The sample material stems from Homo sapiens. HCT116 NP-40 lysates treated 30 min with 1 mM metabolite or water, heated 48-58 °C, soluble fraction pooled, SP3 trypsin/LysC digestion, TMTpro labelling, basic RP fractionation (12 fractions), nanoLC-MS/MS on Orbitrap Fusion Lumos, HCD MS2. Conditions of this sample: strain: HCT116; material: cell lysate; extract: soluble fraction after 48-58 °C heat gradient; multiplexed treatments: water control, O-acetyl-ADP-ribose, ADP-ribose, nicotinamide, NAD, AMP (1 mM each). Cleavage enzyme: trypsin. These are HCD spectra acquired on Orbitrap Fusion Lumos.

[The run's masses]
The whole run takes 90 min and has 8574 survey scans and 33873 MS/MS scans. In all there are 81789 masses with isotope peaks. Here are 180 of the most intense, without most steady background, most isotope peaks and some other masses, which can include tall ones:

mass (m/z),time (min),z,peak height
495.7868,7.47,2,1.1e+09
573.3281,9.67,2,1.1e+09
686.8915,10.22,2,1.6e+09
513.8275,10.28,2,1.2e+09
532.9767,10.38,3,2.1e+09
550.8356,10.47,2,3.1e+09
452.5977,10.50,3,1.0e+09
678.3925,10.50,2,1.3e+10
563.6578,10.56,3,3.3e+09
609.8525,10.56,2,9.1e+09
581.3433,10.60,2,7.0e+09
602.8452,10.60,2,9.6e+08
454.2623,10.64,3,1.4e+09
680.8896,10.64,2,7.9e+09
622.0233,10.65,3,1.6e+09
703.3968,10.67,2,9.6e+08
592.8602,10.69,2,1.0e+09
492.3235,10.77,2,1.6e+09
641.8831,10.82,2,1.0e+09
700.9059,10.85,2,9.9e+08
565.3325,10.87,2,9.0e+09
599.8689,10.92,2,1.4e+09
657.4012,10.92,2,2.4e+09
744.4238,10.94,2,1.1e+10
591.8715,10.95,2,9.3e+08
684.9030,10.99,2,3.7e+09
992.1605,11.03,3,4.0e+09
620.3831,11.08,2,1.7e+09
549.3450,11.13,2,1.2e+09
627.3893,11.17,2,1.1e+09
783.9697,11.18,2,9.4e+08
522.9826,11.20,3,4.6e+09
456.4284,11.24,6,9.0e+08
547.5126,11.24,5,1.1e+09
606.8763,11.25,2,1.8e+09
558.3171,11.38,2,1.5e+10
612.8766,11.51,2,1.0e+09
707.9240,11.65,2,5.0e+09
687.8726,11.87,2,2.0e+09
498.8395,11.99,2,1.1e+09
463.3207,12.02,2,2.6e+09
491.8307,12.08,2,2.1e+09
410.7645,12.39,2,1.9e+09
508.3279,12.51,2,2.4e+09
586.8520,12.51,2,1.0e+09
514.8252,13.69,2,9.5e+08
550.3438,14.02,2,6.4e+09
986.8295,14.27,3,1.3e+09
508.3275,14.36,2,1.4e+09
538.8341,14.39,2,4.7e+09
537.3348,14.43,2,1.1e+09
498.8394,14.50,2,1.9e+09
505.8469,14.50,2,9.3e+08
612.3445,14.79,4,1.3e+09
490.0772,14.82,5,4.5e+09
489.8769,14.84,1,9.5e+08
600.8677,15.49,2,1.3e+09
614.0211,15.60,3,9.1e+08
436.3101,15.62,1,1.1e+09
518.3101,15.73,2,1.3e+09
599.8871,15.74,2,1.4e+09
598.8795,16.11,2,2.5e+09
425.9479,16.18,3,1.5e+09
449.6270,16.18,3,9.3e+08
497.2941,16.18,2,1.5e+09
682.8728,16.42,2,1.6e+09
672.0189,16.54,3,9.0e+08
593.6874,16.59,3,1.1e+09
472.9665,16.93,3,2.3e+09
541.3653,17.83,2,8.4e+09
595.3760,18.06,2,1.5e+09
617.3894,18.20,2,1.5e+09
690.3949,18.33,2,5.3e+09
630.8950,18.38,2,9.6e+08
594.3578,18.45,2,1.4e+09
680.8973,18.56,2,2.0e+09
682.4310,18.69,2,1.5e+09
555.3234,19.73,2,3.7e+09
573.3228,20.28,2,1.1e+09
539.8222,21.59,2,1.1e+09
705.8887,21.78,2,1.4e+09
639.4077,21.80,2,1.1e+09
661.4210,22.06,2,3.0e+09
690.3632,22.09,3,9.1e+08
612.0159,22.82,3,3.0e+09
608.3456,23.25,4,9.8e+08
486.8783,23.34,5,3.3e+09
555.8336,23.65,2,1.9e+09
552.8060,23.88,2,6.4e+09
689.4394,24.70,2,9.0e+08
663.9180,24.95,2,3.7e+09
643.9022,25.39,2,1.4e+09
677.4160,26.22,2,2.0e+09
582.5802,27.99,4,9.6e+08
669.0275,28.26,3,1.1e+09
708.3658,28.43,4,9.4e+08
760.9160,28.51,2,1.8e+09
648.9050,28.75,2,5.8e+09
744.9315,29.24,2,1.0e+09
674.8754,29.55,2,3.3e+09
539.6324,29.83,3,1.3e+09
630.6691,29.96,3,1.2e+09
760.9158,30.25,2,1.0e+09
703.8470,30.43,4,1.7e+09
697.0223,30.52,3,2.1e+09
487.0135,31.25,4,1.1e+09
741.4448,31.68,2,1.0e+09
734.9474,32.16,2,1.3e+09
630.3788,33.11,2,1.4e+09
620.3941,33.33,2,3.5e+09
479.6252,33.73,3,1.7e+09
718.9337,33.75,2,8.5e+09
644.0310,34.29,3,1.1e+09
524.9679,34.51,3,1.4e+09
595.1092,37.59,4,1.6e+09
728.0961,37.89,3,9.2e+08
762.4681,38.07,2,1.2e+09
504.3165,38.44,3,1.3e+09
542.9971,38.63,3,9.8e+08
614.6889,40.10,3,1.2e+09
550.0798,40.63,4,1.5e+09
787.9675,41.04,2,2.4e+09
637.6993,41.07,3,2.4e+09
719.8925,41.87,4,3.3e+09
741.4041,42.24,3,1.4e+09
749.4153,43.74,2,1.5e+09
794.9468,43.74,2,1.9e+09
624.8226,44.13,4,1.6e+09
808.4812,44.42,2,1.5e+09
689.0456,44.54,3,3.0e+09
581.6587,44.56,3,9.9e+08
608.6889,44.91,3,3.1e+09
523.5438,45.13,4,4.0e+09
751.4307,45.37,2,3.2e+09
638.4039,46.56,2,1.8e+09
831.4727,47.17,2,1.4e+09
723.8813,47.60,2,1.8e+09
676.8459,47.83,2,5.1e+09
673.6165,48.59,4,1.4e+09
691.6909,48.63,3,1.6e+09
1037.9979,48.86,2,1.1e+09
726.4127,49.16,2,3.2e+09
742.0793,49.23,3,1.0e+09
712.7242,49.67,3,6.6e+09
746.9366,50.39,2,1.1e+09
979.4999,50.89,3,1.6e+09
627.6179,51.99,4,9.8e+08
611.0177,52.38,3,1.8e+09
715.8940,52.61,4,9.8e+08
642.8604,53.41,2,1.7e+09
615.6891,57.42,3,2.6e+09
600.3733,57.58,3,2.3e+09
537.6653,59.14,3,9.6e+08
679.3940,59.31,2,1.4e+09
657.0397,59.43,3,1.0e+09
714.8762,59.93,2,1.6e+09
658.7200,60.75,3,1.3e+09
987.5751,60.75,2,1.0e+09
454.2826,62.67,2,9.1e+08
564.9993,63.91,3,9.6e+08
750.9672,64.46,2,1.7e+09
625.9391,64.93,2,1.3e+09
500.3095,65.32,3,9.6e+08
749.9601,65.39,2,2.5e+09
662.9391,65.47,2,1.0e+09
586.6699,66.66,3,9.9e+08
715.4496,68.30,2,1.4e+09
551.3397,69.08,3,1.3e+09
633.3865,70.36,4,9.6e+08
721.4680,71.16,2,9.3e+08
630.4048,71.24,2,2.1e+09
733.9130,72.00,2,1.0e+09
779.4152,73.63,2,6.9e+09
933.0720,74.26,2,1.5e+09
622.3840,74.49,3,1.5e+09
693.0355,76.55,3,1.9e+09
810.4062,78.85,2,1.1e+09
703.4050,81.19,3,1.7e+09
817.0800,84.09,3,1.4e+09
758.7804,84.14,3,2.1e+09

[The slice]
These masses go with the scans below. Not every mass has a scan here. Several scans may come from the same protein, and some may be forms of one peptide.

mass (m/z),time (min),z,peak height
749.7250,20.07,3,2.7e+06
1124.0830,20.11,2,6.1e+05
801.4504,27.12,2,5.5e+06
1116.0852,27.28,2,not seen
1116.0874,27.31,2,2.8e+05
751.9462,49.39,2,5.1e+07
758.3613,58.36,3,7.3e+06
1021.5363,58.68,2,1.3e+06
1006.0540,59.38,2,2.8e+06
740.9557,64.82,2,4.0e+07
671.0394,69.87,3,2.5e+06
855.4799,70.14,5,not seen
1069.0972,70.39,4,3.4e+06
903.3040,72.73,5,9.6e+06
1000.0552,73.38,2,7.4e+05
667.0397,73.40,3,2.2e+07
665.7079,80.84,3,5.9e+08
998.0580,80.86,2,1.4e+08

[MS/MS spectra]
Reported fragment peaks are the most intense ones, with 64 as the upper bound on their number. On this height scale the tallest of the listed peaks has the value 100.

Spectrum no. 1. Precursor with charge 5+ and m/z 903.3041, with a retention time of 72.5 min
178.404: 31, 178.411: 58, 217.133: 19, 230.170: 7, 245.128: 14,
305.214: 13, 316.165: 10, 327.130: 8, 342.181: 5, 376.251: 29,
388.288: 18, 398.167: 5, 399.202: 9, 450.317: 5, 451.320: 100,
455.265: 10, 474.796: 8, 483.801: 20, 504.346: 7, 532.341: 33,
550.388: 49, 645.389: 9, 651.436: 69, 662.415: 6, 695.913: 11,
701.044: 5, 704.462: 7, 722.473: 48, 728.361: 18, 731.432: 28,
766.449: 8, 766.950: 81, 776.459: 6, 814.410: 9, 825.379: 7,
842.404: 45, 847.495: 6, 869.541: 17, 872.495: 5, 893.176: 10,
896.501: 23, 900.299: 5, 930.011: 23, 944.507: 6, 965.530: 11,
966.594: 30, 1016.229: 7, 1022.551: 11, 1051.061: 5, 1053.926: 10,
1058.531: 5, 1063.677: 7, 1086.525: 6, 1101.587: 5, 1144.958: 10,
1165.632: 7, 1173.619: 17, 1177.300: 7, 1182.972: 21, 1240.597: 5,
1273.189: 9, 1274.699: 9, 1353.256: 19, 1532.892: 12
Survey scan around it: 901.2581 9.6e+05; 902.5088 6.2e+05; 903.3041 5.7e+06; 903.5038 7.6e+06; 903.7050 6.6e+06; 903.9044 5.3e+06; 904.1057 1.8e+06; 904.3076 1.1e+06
Call: (+304.21)-APASK(+304.21)PETAAPNDANGTAK(+304.21)PPFLSGENPFATVK(+304.21) (confidence 99%)
Protein: BAR/IMD domain-containing adapter protein 2-like 1 (BAIAP2L1, Q9UHR4)
Matched peaks:
* 217.133 = int(PF-CO)
* 245.128 = int(PF)
* 305.214 = cleaved tag
* 316.165 = int(PFA)
* 327.130 = int(PND)
* 342.181 = int(PPF)
* 376.251 = b1
* 398.167 = int(APND)
* 451.320 = y1
* 455.265 = int(PPFL)
* 474.796 = y6-H2O++
* 483.801 = y6++
* 504.346 = int(AK(+304.21))
* 532.341 = b5++
* 550.388 = y2
* 645.389 = b7++
* 651.436 = y3
* 662.415 = int(GTAK(+304.21))
* 695.913 = b8++
* 704.462 = y4-H2O
* 722.473 = y4
* 731.432 = b9++
* 766.950 = b10++
* 869.541 = y5
* 872.495 = b12++
* 930.011 = b13++
* 965.530 = b14++
* 966.594 = y6
* 1016.229 = b22+++
* 1022.551 = b15++
* 1051.061 = b16++
* 1053.926 = b23+++
* 1063.677 = b5
* 1101.587 = b17++
* 1144.958 = b26+++
* 1182.972 = b27+++
* 1353.256 = b19++
* 1532.892 = b10

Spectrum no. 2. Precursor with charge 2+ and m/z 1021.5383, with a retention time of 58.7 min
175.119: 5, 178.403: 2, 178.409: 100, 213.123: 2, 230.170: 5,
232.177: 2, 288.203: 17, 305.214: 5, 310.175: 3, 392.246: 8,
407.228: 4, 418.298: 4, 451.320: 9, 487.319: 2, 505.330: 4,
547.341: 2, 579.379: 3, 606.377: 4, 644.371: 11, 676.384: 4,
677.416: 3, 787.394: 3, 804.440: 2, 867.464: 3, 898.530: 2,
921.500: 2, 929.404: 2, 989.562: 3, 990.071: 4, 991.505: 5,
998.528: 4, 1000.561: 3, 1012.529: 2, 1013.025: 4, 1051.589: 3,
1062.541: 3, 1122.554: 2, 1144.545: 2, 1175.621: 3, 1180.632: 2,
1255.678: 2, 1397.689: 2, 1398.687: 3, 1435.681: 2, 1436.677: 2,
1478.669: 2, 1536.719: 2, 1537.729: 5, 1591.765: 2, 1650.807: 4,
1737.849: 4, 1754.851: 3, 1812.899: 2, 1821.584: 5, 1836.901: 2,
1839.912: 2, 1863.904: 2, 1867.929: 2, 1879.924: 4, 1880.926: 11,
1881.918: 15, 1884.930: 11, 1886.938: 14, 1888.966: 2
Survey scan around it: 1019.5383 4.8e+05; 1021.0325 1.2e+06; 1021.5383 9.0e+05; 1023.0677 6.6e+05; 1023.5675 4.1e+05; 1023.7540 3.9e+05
Call: (+304.21)-LEEWEALC(+57.02)QQK(+304.21) (confidence 90%)
Protein: Cell cycle and apoptosis regulator protein 2 (CCAR2, Q8N163)
Matched peaks:
* 305.214 = cleaved tag
* 418.298 = b1
* 451.320 = y1
* 547.341 = b2
* 579.379 = y2
* 676.384 = b3
* 867.464 = y4
* 991.505 = b5
* 1013.025 = precursor-NH3++
* 1051.589 = y6
* 1062.541 = b6
* 1175.621 = b7
* 1180.632 = y7
* 1591.765 = b10

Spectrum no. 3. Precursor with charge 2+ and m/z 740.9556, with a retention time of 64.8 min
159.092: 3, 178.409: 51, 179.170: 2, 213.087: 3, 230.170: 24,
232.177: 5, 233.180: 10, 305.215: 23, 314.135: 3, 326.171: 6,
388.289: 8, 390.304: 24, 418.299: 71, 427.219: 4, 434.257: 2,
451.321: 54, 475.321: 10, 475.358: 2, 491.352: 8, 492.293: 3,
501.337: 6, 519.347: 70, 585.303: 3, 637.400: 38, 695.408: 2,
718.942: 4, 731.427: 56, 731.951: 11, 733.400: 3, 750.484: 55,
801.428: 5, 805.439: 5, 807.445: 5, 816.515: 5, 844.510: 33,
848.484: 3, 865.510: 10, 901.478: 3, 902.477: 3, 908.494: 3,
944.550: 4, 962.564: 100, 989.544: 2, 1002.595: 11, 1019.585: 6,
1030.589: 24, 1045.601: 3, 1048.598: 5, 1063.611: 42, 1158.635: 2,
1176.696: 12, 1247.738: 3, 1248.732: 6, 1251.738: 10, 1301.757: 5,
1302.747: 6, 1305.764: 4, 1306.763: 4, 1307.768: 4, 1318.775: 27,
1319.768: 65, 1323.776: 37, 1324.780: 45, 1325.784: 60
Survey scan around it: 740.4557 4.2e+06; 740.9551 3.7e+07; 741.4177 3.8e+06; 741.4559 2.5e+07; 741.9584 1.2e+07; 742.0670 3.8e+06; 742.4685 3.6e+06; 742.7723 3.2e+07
Call: (+304.21)-LTPDLWK(+304.21) (confidence 99%)
Protein: Small ribosomal subunit protein uS5 (RPS2, P15880)
Matched peaks:
* 159.092 = Imm-W
* 213.087 = int(PD)
* 305.215 = cleaved tag
* 314.135 = int(TPD)
* 326.171 = int(PDL)
* 390.304 = a1
* 418.299 = b1
* 427.219 = int(TPDL)
* 451.321 = y1
* 491.352 = a2
* 501.337 = b2-H2O
* 519.347 = b2
* 637.400 = y2
* 731.427 = b4
* 731.951 = precursor-H2O++
* 750.484 = y3
* 816.515 = a5
* 844.510 = b5
* 848.484 = y4-NH3
* 865.510 = y4
* 944.550 = y5-H2O
* 962.564 = y5
* 1002.595 = a6
* 1030.589 = b6
* 1045.601 = y6-H2O
* 1063.611 = y6

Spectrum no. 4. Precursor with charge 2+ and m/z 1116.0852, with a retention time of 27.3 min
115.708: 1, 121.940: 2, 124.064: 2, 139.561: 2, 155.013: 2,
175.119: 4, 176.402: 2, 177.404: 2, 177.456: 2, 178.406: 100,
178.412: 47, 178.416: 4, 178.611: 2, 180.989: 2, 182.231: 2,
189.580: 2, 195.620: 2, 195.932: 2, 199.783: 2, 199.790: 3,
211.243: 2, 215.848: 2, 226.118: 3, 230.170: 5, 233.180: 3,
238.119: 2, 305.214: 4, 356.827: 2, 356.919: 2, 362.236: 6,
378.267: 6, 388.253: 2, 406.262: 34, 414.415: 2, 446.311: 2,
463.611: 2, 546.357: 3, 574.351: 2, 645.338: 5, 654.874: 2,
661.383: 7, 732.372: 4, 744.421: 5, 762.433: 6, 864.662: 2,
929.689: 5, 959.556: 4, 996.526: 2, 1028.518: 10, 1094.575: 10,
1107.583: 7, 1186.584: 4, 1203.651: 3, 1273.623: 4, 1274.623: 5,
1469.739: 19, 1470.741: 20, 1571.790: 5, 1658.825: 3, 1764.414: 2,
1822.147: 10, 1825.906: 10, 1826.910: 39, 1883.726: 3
Call: (+304.21)-TPASTPVSGTPQASPMIER (confidence 99%)
Protein: BAR/IMD domain-containing adapter protein 2-like 1 (BAIAP2L1, Q9UHR4)
Matched peaks:
* 175.119 = y1
* 305.214 = cleaved tag
* 378.267 = a1
* 406.262 = b1
* 546.357 = a3
* 574.351 = b3
* 645.338 = y5
* 661.383 = b4
* 732.372 = y6
* 744.421 = b5-H2O
* 762.433 = b5
* 1028.518 = y9
* 1186.584 = y11
* 1203.651 = b10
* 1273.623 = y12
* 1274.623 = y12 isotope
* 1469.739 = y14
* 1470.741 = y14 isotope
* 1825.906 = y18

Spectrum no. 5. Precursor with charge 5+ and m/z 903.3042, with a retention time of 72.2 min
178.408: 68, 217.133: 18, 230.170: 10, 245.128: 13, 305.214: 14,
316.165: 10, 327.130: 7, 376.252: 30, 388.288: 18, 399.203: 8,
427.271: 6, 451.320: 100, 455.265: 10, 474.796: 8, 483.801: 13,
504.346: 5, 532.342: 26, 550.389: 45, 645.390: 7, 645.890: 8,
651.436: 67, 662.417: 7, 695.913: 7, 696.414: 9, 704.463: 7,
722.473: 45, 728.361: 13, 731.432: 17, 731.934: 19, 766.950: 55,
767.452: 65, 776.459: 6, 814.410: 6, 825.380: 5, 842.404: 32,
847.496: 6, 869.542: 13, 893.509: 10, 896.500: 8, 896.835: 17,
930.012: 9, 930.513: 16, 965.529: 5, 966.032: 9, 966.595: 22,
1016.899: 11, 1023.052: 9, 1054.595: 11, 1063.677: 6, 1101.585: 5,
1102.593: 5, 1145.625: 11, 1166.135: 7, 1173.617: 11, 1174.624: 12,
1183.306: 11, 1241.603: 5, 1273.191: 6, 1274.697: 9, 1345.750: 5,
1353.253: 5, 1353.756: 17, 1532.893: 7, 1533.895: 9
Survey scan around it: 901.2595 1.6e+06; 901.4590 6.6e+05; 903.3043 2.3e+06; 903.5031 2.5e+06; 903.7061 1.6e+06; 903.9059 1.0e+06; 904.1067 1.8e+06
Same precursor as scan 1 and at about the same time. Recurring here: scan 1's b19++, y1, y2, y3, y4, y5, y6 and y6++.
Call: (+304.21)-APASK(+304.21)PETAAPNDANGTAK(+304.21)PPFLSGENPFATVK(+304.21) (confidence 99%)
Protein: BAR/IMD domain-containing adapter protein 2-like 1 (BAIAP2L1, Q9UHR4)
Matched peaks:
* 217.133 = int(PF-CO)
* 245.128 = int(PF)
* 305.214 = cleaved tag
* 316.165 = int(PFA)
* 327.130 = int(PND)
* 376.252 = b1
* 451.320 = y1
* 455.265 = int(PPFL)
* 474.796 = y6-H2O++
* 483.801 = y6++
* 504.346 = int(AK(+304.21))
* 532.342 = b5++
* 550.389 = y2
* 645.390 = b7++
* 645.890 = b7++ isotope
* 651.436 = y3
* 662.417 = int(GTAK(+304.21))
* 695.913 = b8++
* 696.414 = b8++ isotope
* 704.463 = y4-H2O
* 722.473 = y4
* 731.432 = b9++
* 731.934 = b9++ isotope
* 766.950 = b10++
* 767.452 = b10++ isotope
* 869.542 = y5
* 930.012 = b13++
* 930.513 = b13++ isotope
* 965.529 = b14++
* 966.032 = b14++ isotope
* 966.595 = y6
* 1063.677 = b5
* 1101.585 = b17++
* 1353.253 = b19++
* 1532.893 = b10
* 1533.895 = b10 isotope

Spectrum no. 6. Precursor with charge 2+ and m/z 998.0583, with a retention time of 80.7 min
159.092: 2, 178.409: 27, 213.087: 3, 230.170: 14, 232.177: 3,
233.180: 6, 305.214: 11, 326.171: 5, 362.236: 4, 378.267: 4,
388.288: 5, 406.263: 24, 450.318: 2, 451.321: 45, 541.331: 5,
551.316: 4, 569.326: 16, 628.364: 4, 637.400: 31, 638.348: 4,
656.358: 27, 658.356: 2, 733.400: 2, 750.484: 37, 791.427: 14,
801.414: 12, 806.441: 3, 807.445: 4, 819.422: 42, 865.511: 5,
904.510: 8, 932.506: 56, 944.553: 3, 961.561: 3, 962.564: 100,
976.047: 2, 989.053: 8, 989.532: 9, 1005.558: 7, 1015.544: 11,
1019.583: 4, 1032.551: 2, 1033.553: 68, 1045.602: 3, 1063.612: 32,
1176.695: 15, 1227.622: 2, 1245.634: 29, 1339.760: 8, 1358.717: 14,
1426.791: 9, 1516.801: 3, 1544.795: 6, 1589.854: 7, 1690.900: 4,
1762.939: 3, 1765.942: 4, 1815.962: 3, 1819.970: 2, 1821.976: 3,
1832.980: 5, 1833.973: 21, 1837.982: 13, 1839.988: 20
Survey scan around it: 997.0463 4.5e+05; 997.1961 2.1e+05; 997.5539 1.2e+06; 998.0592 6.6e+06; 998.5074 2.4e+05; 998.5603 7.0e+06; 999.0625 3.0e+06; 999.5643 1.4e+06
Compared with scan 3, the neutral mass is about 514.21 Da heavier. The peaks in common include scan 3's y1, y2, y3, y4, y5 and y6. Shifted by that mass: that scan's b1 to 932.506 (b5 here), b2 to 1033.553 (b6 here), b4 to 1245.634 (b8 here), b5 to 1358.717 (b9 here), b6 to 1544.795 (b10 here).
Call: (+304.21)-TYSYLTPDLWK(+304.21) (confidence 99%)
Protein: Small ribosomal subunit protein uS5 (RPS2, P15880)
Matched peaks:
* 159.092 = Imm-W
* 213.087 = int(PD)
* 305.214 = cleaved tag
* 326.171 = int(PDL)
* 378.267 = a1
* 406.263 = b1
* 451.321 = y1
* 541.331 = a2
* 551.316 = b2-H2O
* 569.326 = b2
* 628.364 = a3
* 637.400 = y2
* 638.348 = b3-H2O
* 656.358 = b3
* 750.484 = y3
* 791.427 = a4
* 801.414 = b4-H2O
* 819.422 = b4
* 865.511 = y4
* 904.510 = a5
* 932.506 = b5
* 944.553 = y5-H2O
* 962.564 = y5
* 989.053 = precursor-H2O++
* 1005.558 = a6
* 1015.544 = b6-H2O
* 1033.553 = b6
* 1045.602 = y6-H2O
* 1063.612 = y6
* 1176.695 = y7
* 1227.622 = b8-H2O
* 1245.634 = b8
* 1339.760 = y8
* 1358.717 = b9
* 1426.791 = y9
* 1516.801 = a10
* 1544.795 = b10
* 1589.854 = y10

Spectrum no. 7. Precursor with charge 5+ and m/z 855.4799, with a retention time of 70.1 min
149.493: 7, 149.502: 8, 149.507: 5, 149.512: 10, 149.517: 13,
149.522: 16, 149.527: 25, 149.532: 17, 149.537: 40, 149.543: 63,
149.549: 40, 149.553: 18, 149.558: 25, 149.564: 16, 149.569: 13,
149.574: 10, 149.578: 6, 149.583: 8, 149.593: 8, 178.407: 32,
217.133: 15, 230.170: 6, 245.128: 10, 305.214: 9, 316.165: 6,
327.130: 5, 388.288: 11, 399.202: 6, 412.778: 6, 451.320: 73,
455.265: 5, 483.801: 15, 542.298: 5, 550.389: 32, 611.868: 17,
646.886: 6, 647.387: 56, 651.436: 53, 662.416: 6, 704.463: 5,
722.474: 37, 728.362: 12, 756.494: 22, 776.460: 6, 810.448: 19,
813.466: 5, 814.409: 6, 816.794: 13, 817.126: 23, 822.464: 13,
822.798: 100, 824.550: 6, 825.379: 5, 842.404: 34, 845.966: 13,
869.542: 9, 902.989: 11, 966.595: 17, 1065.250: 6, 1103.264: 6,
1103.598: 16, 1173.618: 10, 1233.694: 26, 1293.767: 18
Relative to scan 1, the neutral mass is about 239.12 Da lighter. The peaks in common include that scan's y1, y2, y3, y4, y5, y6 and y6++. Shifted by that mass, divided by the ion's charge: that scan's b5 to 824.550 (b2 here), b5++ to 412.778 (b2++ here), b9++ to 611.868 (b6++ here), b10 to 1293.767 (b7 here), b10++ to 647.387 (b7++ here).
Call: (+304.21)-SK(+304.21)PETAAPNDANGTAK(+304.21)PPFLSGENPFATVK(+304.21) (confidence 90%)
Protein: BAR/IMD domain-containing adapter protein 2-like 1 (BAIAP2L1, Q9UHR4)
Matched peaks:
* 217.133 = int(PF-CO)
* 245.128 = int(PF)
* 305.214 = cleaved tag
* 316.165 = int(PFA)
* 327.130 = int(PND)
* 412.778 = b2++
* 451.320 = y1
* 455.265 = int(PPFL)
* 483.801 = y6++
* 542.298 = int(PPFLS)
* 550.389 = y2
* 611.868 = b6++
* 647.387 = b7++
* 651.436 = y3
* 662.416 = int(GTAK(+304.21))
* 704.463 = y4-H2O
* 722.474 = y4
* 810.448 = b10++
* 822.798 = b16+++
* 824.550 = b2
* 845.966 = b11++
* 869.542 = y5
* 902.989 = b12++
* 966.595 = y6
* 1065.250 = b23+++
* 1103.264 = b24+++
* 1103.598 = b24+++ isotope
* 1233.694 = b16++
* 1293.767 = b7

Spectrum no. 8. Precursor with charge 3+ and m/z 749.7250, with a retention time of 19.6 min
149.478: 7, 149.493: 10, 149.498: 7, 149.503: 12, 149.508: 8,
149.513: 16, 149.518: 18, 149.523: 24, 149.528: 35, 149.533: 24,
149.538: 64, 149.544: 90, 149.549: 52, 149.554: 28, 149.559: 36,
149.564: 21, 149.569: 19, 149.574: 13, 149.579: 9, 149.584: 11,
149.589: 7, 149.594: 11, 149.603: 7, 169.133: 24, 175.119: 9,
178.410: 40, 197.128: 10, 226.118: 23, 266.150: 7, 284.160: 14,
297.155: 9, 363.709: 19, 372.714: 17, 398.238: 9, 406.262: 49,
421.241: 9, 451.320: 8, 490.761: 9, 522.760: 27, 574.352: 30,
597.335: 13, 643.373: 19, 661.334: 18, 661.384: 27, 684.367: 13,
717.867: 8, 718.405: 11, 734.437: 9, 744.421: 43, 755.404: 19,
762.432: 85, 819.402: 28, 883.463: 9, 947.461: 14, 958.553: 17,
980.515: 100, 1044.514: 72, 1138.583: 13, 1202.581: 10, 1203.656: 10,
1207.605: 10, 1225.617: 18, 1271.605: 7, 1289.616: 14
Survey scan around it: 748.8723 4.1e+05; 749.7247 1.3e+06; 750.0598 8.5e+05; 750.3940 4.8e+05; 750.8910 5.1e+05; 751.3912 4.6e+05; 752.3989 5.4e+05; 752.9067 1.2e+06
Against scan 4, this peptide measures about 16.00 Da heavier. Shared peaks include scan 4's b1, b3, b4, b5, b10 and y1. Shifted by that mass: that scan's y5 to 661.334, y9 to 1044.514, y11 to 1202.581, y12 to 1289.616.
Call: (+304.21)-TPASTPVSGTPQASPM(+15.99)IER (confidence 99%)
Protein: BAR/IMD domain-containing adapter protein 2-like 1 (BAIAP2L1, Q9UHR4)
Matched peaks:
* 175.119 = y1
* 266.150 = int(PVS-H2O)
* 284.160 = int(PVS)
* 297.155 = int(PQA)
* 406.262 = b1
* 490.761 = y9-CH4SO++
* 522.760 = y9++
* 574.352 = b3
* 597.335 = y5-CH4SO
* 643.373 = b4-H2O
* 661.334 = y5
* 661.384 = b4
* 684.367 = y6-CH4SO
* 734.437 = a5
* 744.421 = b5-H2O
* 755.404 = y7-CH4SO
* 762.432 = b5
* 819.402 = y7
* 883.463 = y8-CH4SO
* 947.461 = y8
* 958.553 = b7
* 980.515 = y9-CH4SO
* 1044.514 = y9
* 1138.583 = y11-CH4SO
* 1202.581 = y11
* 1203.656 = b10
* 1225.617 = y12-CH4SO
* 1271.605 = y12-H2O
* 1289.616 = y12

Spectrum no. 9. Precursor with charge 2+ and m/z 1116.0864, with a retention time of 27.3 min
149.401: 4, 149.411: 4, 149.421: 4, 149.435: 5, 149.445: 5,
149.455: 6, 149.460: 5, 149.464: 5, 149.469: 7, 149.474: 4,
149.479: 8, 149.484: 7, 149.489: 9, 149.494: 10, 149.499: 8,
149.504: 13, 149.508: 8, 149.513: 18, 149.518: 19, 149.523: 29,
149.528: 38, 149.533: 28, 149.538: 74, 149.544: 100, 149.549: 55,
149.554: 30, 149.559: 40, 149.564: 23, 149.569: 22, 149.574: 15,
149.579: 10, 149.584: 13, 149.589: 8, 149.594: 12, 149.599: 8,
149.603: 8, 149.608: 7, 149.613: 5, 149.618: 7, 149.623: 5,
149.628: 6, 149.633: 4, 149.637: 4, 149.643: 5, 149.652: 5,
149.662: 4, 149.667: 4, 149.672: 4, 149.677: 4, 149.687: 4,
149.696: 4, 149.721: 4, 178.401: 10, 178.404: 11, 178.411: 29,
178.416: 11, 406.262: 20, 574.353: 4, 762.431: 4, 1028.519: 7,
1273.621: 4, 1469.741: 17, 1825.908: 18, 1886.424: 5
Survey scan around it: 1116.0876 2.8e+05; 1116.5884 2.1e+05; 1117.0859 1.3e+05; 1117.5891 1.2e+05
Same precursor as scan 4 and at about the same time. Recurring here: that scan's b1, b3, b5, y9, y12, y14 and y18.
Call: (+304.21)-TPASTPVSGTPQASPMIER (confidence 90%)
Protein: BAR/IMD domain-containing adapter protein 2-like 1 (BAIAP2L1, Q9UHR4)
Matched peaks:
* 406.262 = b1
* 574.353 = b3
* 762.431 = b5
* 1028.519 = y9
* 1273.621 = y12
* 1469.741 = y14
* 1825.908 = y18

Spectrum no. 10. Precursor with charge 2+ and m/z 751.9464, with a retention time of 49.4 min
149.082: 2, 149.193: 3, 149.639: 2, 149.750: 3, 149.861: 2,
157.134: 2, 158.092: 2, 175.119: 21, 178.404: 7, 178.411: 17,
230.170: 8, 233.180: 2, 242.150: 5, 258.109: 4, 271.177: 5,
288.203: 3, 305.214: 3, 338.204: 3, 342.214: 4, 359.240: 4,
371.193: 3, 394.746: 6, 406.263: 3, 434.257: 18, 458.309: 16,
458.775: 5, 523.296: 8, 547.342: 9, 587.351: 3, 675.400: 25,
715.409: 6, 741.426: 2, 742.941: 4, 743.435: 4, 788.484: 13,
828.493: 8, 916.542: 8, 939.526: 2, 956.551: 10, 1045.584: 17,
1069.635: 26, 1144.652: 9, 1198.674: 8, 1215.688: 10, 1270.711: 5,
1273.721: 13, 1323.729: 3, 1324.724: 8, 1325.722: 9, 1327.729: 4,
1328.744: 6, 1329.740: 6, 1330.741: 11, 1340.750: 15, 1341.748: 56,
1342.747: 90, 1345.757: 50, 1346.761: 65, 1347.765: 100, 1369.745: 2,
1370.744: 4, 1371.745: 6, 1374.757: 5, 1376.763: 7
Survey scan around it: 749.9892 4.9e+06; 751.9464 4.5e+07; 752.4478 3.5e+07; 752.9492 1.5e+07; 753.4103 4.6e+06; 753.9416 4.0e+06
Call: (+304.21)-ELQLQEVALR (confidence 99%)
Protein: DDB1- and CUL4-associated factor 1 (DCAF1, Q9Y4B6)
Matched peaks:
* 158.092 = y1-NH3
* 175.119 = y1
* 271.177 = y2-NH3
* 288.203 = y2
* 305.214 = cleaved tag
* 342.214 = y3-NH3
* 359.240 = y3
* 371.193 = int(LQE)
* 406.263 = a1
* 434.257 = b1
* 458.309 = y4
* 547.342 = b2
* 587.351 = y5
* 675.400 = b3
* 715.409 = y6
* 742.941 = precursor-H2O++
* 743.435 = precursor-NH3++
* 788.484 = b4
* 828.493 = y7
* 916.542 = b5
* 939.526 = y8-NH3
* 956.551 = y8
* 1045.584 = b6
* 1069.635 = y9
* 1144.652 = b7
* 1198.674 = b8-NH3
* 1215.688 = b8

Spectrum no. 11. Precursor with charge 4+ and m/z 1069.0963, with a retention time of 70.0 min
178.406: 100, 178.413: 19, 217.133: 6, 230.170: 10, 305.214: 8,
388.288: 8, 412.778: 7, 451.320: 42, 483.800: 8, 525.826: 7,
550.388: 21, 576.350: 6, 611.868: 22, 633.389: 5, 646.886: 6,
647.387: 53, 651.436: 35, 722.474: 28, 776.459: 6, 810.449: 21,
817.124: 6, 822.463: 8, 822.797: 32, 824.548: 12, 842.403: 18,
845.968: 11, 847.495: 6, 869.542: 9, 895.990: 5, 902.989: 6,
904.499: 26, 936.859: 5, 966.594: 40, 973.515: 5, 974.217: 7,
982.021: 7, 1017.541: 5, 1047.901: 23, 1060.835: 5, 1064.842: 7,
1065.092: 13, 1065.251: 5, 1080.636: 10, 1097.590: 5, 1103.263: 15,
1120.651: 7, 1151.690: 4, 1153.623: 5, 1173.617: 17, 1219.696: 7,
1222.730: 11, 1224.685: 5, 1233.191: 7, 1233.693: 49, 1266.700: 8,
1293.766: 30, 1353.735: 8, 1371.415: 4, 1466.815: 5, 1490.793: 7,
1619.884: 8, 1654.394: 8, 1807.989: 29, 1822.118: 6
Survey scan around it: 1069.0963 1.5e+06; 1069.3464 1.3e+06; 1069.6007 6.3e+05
Same neutral mass as scan 7, in a different charge state and at about the same time. The peaks in common include that scan's b24+++, y1, y2, y3, y4, y5, y6 and y6++.
Call: (+304.21)-SK(+304.21)PETAAPNDANGTAK(+304.21)PPFLSGENPFATVK(+304.21) (confidence 98%)
Protein: BAR/IMD domain-containing adapter protein 2-like 1 (BAIAP2L1, Q9UHR4)
Matched peaks:
* 305.214 = cleaved tag
* 412.778 = b2++
* 451.320 = y1
* 483.800 = y6++
* 525.826 = b4++
* 550.388 = y2
* 576.350 = b5++
* 611.868 = b6++
* 647.387 = b7++
* 651.436 = y3
* 722.474 = y4
* 810.449 = b10++
* 822.797 = b16+++
* 824.548 = b2
* 845.968 = b11++
* 869.542 = y5
* 895.990 = y14-NH3++
* 902.989 = b12++
* 904.499 = y14++
* 966.594 = y6
* 973.515 = b14-NH3++
* 974.217 = b20+++
* 982.021 = b14++
* 1017.541 = b15++
* 1064.842 = precursor-NH3++++
* 1065.092 = precursor-NH3++++ isotope
* 1065.251 = b23+++
* 1080.636 = y7
* 1103.263 = b24+++
* 1120.651 = y15++
* 1151.690 = b5
* 1222.730 = b6
* 1224.685 = b16-H2O++
* 1233.693 = b16++
* 1266.700 = y9
* 1293.766 = b7
* 1353.735 = y10
* 1466.815 = y11
* 1490.793 = y23++
* 1619.884 = b10
* 1654.394 = b24++
* 1807.989 = y14

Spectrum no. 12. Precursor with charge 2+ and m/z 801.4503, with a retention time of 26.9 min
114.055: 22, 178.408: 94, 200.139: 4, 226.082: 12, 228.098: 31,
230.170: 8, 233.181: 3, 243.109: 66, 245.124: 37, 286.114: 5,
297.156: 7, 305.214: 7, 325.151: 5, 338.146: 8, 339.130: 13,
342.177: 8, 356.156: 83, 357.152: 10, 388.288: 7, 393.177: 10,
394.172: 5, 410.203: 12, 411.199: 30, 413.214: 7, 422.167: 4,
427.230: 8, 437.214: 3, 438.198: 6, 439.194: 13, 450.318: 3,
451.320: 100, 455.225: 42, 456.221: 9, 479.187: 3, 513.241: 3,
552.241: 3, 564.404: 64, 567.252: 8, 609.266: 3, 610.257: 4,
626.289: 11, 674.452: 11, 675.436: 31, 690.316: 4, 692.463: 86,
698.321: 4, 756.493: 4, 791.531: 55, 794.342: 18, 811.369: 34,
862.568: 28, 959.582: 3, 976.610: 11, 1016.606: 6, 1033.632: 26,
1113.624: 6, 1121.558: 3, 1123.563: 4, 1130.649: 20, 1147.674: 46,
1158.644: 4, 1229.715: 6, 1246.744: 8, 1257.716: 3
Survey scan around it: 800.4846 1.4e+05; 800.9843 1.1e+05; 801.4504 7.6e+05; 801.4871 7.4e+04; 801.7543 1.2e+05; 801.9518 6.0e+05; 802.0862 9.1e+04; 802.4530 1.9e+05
Call: (+42.01)-ANQVNGNAVQLK(+304.21) (confidence 99%)
Protein: Heterogeneous nuclear ribonucleoprotein R (HNRNPR, O43390)
Matched peaks:
* 114.055 = b1
* 228.098 = b2
* 243.109 = int(NQ)
* 286.114 = int(NGN)
* 305.214 = cleaved tag
* 338.146 = b3-H2O
* 339.130 = b3-NH3
* 342.177 = int(NQV)
* 356.156 = b3
* 357.152 = int(NGNA)
* 413.214 = int(NAVQ)
* 427.230 = a4
* 437.214 = b4-H2O
* 438.198 = b4-NH3
* 451.320 = y1
* 455.225 = b4
* 456.221 = int(NQVN)
* 552.241 = b5-NH3
* 564.404 = y2
* 609.266 = b6-NH3
* 626.289 = b6
* 674.452 = y3-H2O
* 675.436 = y3-NH3
* 692.463 = y3
* 791.531 = y4
* 794.342 = b8-NH3
* 811.369 = b8
* 862.568 = y5
* 959.582 = y6-NH3
* 976.610 = y6
* 1016.606 = y7-NH3
* 1033.632 = y7
* 1130.649 = y8-NH3
* 1147.674 = y8
* 1229.715 = y9-NH3
* 1246.744 = y9

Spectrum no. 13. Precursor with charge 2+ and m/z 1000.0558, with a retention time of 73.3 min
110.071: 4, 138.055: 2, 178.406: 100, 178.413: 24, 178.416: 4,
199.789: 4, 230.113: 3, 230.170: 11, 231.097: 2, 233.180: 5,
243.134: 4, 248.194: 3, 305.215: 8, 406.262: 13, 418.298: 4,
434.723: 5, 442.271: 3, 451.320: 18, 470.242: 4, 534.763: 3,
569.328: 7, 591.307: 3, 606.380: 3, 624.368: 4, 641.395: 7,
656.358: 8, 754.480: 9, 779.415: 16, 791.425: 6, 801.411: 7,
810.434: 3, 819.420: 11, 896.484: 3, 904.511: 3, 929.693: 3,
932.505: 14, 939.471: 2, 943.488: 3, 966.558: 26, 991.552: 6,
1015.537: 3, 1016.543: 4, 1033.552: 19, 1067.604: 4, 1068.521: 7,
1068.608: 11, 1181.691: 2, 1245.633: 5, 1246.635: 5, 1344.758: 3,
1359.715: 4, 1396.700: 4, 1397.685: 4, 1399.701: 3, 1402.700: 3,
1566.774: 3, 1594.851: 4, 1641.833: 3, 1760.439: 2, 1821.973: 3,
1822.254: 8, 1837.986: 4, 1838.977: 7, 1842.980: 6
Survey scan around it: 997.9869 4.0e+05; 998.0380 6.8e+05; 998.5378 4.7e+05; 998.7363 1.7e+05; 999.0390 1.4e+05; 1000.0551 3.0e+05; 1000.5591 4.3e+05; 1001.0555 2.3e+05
Compared with scan 6, the neutral mass is about 3.99 Da heavier. The peaks in common include scan 6's b1, b2, b3, b4, b5, b6, b8 and y1. Moved by the same mass: that scan's y2 to 641.395, y3 to 754.480, y5 to 966.558, y6 to 1067.604.
Call: (+304.21)-TYSYLTPDLW(+3.99)K(+304.21) (confidence 90%)
Protein: Small ribosomal subunit protein uS5 (RPS2, P15880)
Matched peaks:
* 305.215 = cleaved tag
* 406.262 = b1
* 451.320 = y1
* 569.328 = b2
* 624.368 = y2-NH3
* 641.395 = y2
* 656.358 = b3
* 754.480 = y3
* 791.425 = a4
* 801.411 = b4-H2O
* 819.420 = b4
* 904.511 = a5
* 932.505 = b5
* 966.558 = y5
* 1015.537 = b6-H2O
* 1016.543 = b6-H2O isotope
* 1033.552 = b6
* 1067.604 = y6
* 1245.633 = b8
* 1246.635 = b8 isotope

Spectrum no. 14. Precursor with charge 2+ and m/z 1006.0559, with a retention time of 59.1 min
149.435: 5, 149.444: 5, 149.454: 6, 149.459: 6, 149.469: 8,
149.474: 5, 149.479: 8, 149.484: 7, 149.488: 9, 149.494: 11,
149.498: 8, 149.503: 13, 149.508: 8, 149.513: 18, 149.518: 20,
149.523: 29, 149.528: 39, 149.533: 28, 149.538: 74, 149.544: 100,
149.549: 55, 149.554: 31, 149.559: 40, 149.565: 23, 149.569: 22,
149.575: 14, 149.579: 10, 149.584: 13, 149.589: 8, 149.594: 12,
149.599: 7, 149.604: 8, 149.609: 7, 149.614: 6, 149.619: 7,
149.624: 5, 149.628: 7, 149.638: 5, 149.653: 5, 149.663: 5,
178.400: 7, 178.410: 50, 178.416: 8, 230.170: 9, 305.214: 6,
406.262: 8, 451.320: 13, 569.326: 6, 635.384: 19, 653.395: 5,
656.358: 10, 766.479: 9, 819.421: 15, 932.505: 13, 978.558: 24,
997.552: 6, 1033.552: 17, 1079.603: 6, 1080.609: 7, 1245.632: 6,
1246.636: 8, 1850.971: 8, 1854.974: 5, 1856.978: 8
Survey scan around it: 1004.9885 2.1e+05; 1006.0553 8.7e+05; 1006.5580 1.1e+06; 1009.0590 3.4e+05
Call: (+304.21)-TYSYLTPDLW(+15.99)K(+304.21) (confidence 40%)
Protein: Small ribosomal subunit protein uS5 (RPS2, P15880), if the peptide is right
Matched peaks:
* 305.214 = cleaved tag
* 406.262 = b1
* 451.320 = y1
* 569.326 = b2
* 635.384 = y2-H2O
* 653.395 = y2
* 656.358 = b3
* 766.479 = y3
* 819.421 = b4
* 932.505 = b5
* 978.558 = y5
* 1033.552 = b6
* 1079.603 = y6
* 1080.609 = y6 isotope
* 1245.632 = b8
* 1246.636 = b8 isotope

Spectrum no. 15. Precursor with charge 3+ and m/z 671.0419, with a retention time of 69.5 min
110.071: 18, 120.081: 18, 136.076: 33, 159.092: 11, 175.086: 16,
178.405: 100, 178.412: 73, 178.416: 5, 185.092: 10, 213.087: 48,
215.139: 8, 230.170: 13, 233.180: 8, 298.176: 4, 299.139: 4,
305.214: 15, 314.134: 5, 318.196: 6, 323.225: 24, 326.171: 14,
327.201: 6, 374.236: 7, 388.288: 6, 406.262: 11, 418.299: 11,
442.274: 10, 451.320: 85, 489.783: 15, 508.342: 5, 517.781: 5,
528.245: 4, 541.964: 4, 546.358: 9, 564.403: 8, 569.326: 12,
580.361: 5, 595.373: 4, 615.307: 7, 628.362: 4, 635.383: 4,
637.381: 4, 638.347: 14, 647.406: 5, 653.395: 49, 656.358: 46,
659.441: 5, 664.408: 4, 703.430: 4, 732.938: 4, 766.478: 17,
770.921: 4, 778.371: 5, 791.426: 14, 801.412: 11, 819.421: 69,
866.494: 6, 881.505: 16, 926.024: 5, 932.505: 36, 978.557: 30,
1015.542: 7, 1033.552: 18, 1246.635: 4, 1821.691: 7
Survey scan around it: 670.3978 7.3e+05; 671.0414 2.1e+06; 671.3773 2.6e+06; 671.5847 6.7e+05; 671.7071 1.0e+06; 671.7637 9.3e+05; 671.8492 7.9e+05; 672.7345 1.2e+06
Against scan 6, the neutral mass is about 16.00 Da heavier. The peaks in common include that scan's b1, b2, b3, b4, b5, b6 and y1. Moved by the same mass: that scan's y2 to 653.395, y3 to 766.478, y4 to 881.505, y5 to 978.557.
Call: (+304.21)-TYSYLTPDLW(+15.99)K(+304.21) (confidence 90%)
Protein: Small ribosomal subunit protein uS5 (RPS2, P15880)
Matched peaks:
* 136.076 = Imm-Y
* 159.092 = Imm-W
* 185.092 = int(PD-CO)
* 213.087 = int(PD)
* 215.139 = int(LT)
* 305.214 = cleaved tag
* 314.134 = int(TPD)
* 326.171 = int(PDL)
* 327.201 = y2++
* 406.262 = b1
* 451.320 = y1
* 489.783 = y5++
* 528.245 = int(PDLW(+15.99))
* 569.326 = b2
* 628.362 = a3
* 635.383 = y2-H2O
* 638.347 = b3-H2O
* 653.395 = y2
* 656.358 = b3
* 766.478 = y3
* 791.426 = a4
* 801.412 = b4-H2O
* 819.421 = b4
* 881.505 = y4
* 932.505 = b5
* 978.557 = y5
* 1015.542 = b6-H2O
* 1033.552 = b6

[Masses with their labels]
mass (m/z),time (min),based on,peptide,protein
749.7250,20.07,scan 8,(+304.21)-TPASTPVSGTPQASPM(+15.99)IER,BAIAP2L1
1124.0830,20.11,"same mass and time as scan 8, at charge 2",(+304.21)-TPASTPVSGTPQASPM(+15.99)IER,BAIAP2L1
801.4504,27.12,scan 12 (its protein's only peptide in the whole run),(+42.01)-ANQVNGNAVQLK(+304.21),HNRNPR (rests on one peptide)
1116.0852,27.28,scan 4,(+304.21)-TPASTPVSGTPQASPMIER,BAIAP2L1
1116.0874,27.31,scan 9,(+304.21)-TPASTPVSGTPQASPMIER,BAIAP2L1
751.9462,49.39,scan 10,(+304.21)-ELQLQEVALR,DCAF1
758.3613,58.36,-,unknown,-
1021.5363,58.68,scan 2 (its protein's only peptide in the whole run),(+304.21)-LEEWEALC(+57.02)QQK(+304.21),CCAR2 (rests on one peptide)
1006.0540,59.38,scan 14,(+304.21)-TYSYLTPDLW(+15.99)K(+304.21) (only a guess),"RPS2, if the peptide is right"
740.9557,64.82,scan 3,(+304.21)-LTPDLWK(+304.21),RPS2
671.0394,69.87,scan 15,(+304.21)-TYSYLTPDLW(+15.99)K(+304.21),RPS2
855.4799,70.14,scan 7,(+304.21)-SK(+304.21)PETAAPNDANGTAK(+304.21)PPFLSGENPFATVK(+304.21),BAIAP2L1
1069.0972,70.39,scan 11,(+304.21)-SK(+304.21)PETAAPNDANGTAK(+304.21)PPFLSGENPFATVK(+304.21),BAIAP2L1
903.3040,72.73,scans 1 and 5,(+304.21)-APASK(+304.21)PETAAPNDANGTAK(+304.21)PPFLSGENPFATVK(+304.21),BAIAP2L1
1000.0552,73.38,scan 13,(+304.21)-TYSYLTPDLW(+3.99)K(+304.21),RPS2
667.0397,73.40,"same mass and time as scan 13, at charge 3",(+304.21)-TYSYLTPDLW(+3.99)K(+304.21),RPS2
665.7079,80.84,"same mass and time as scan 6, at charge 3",(+304.21)-TYSYLTPDLWK(+304.21),RPS2
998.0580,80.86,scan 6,(+304.21)-TYSYLTPDLWK(+304.21),RPS2

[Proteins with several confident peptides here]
- Scans 1, 4, 5, 7, 8, 9 and 11: 3 peptides of BAR/IMD domain-containing adapter protein 2-like 1 (BAIAP2L1, Q9UHR4). These scans cover residues 248-266 and 464-496 of its 511 residues.
- Scans 3, 6, 13 and 15: 2 peptides of Small ribosomal subunit protein uS5 (RPS2, P15880). These scans cover residues 247-257 of its 293 residues. Scan 14 may belong here too.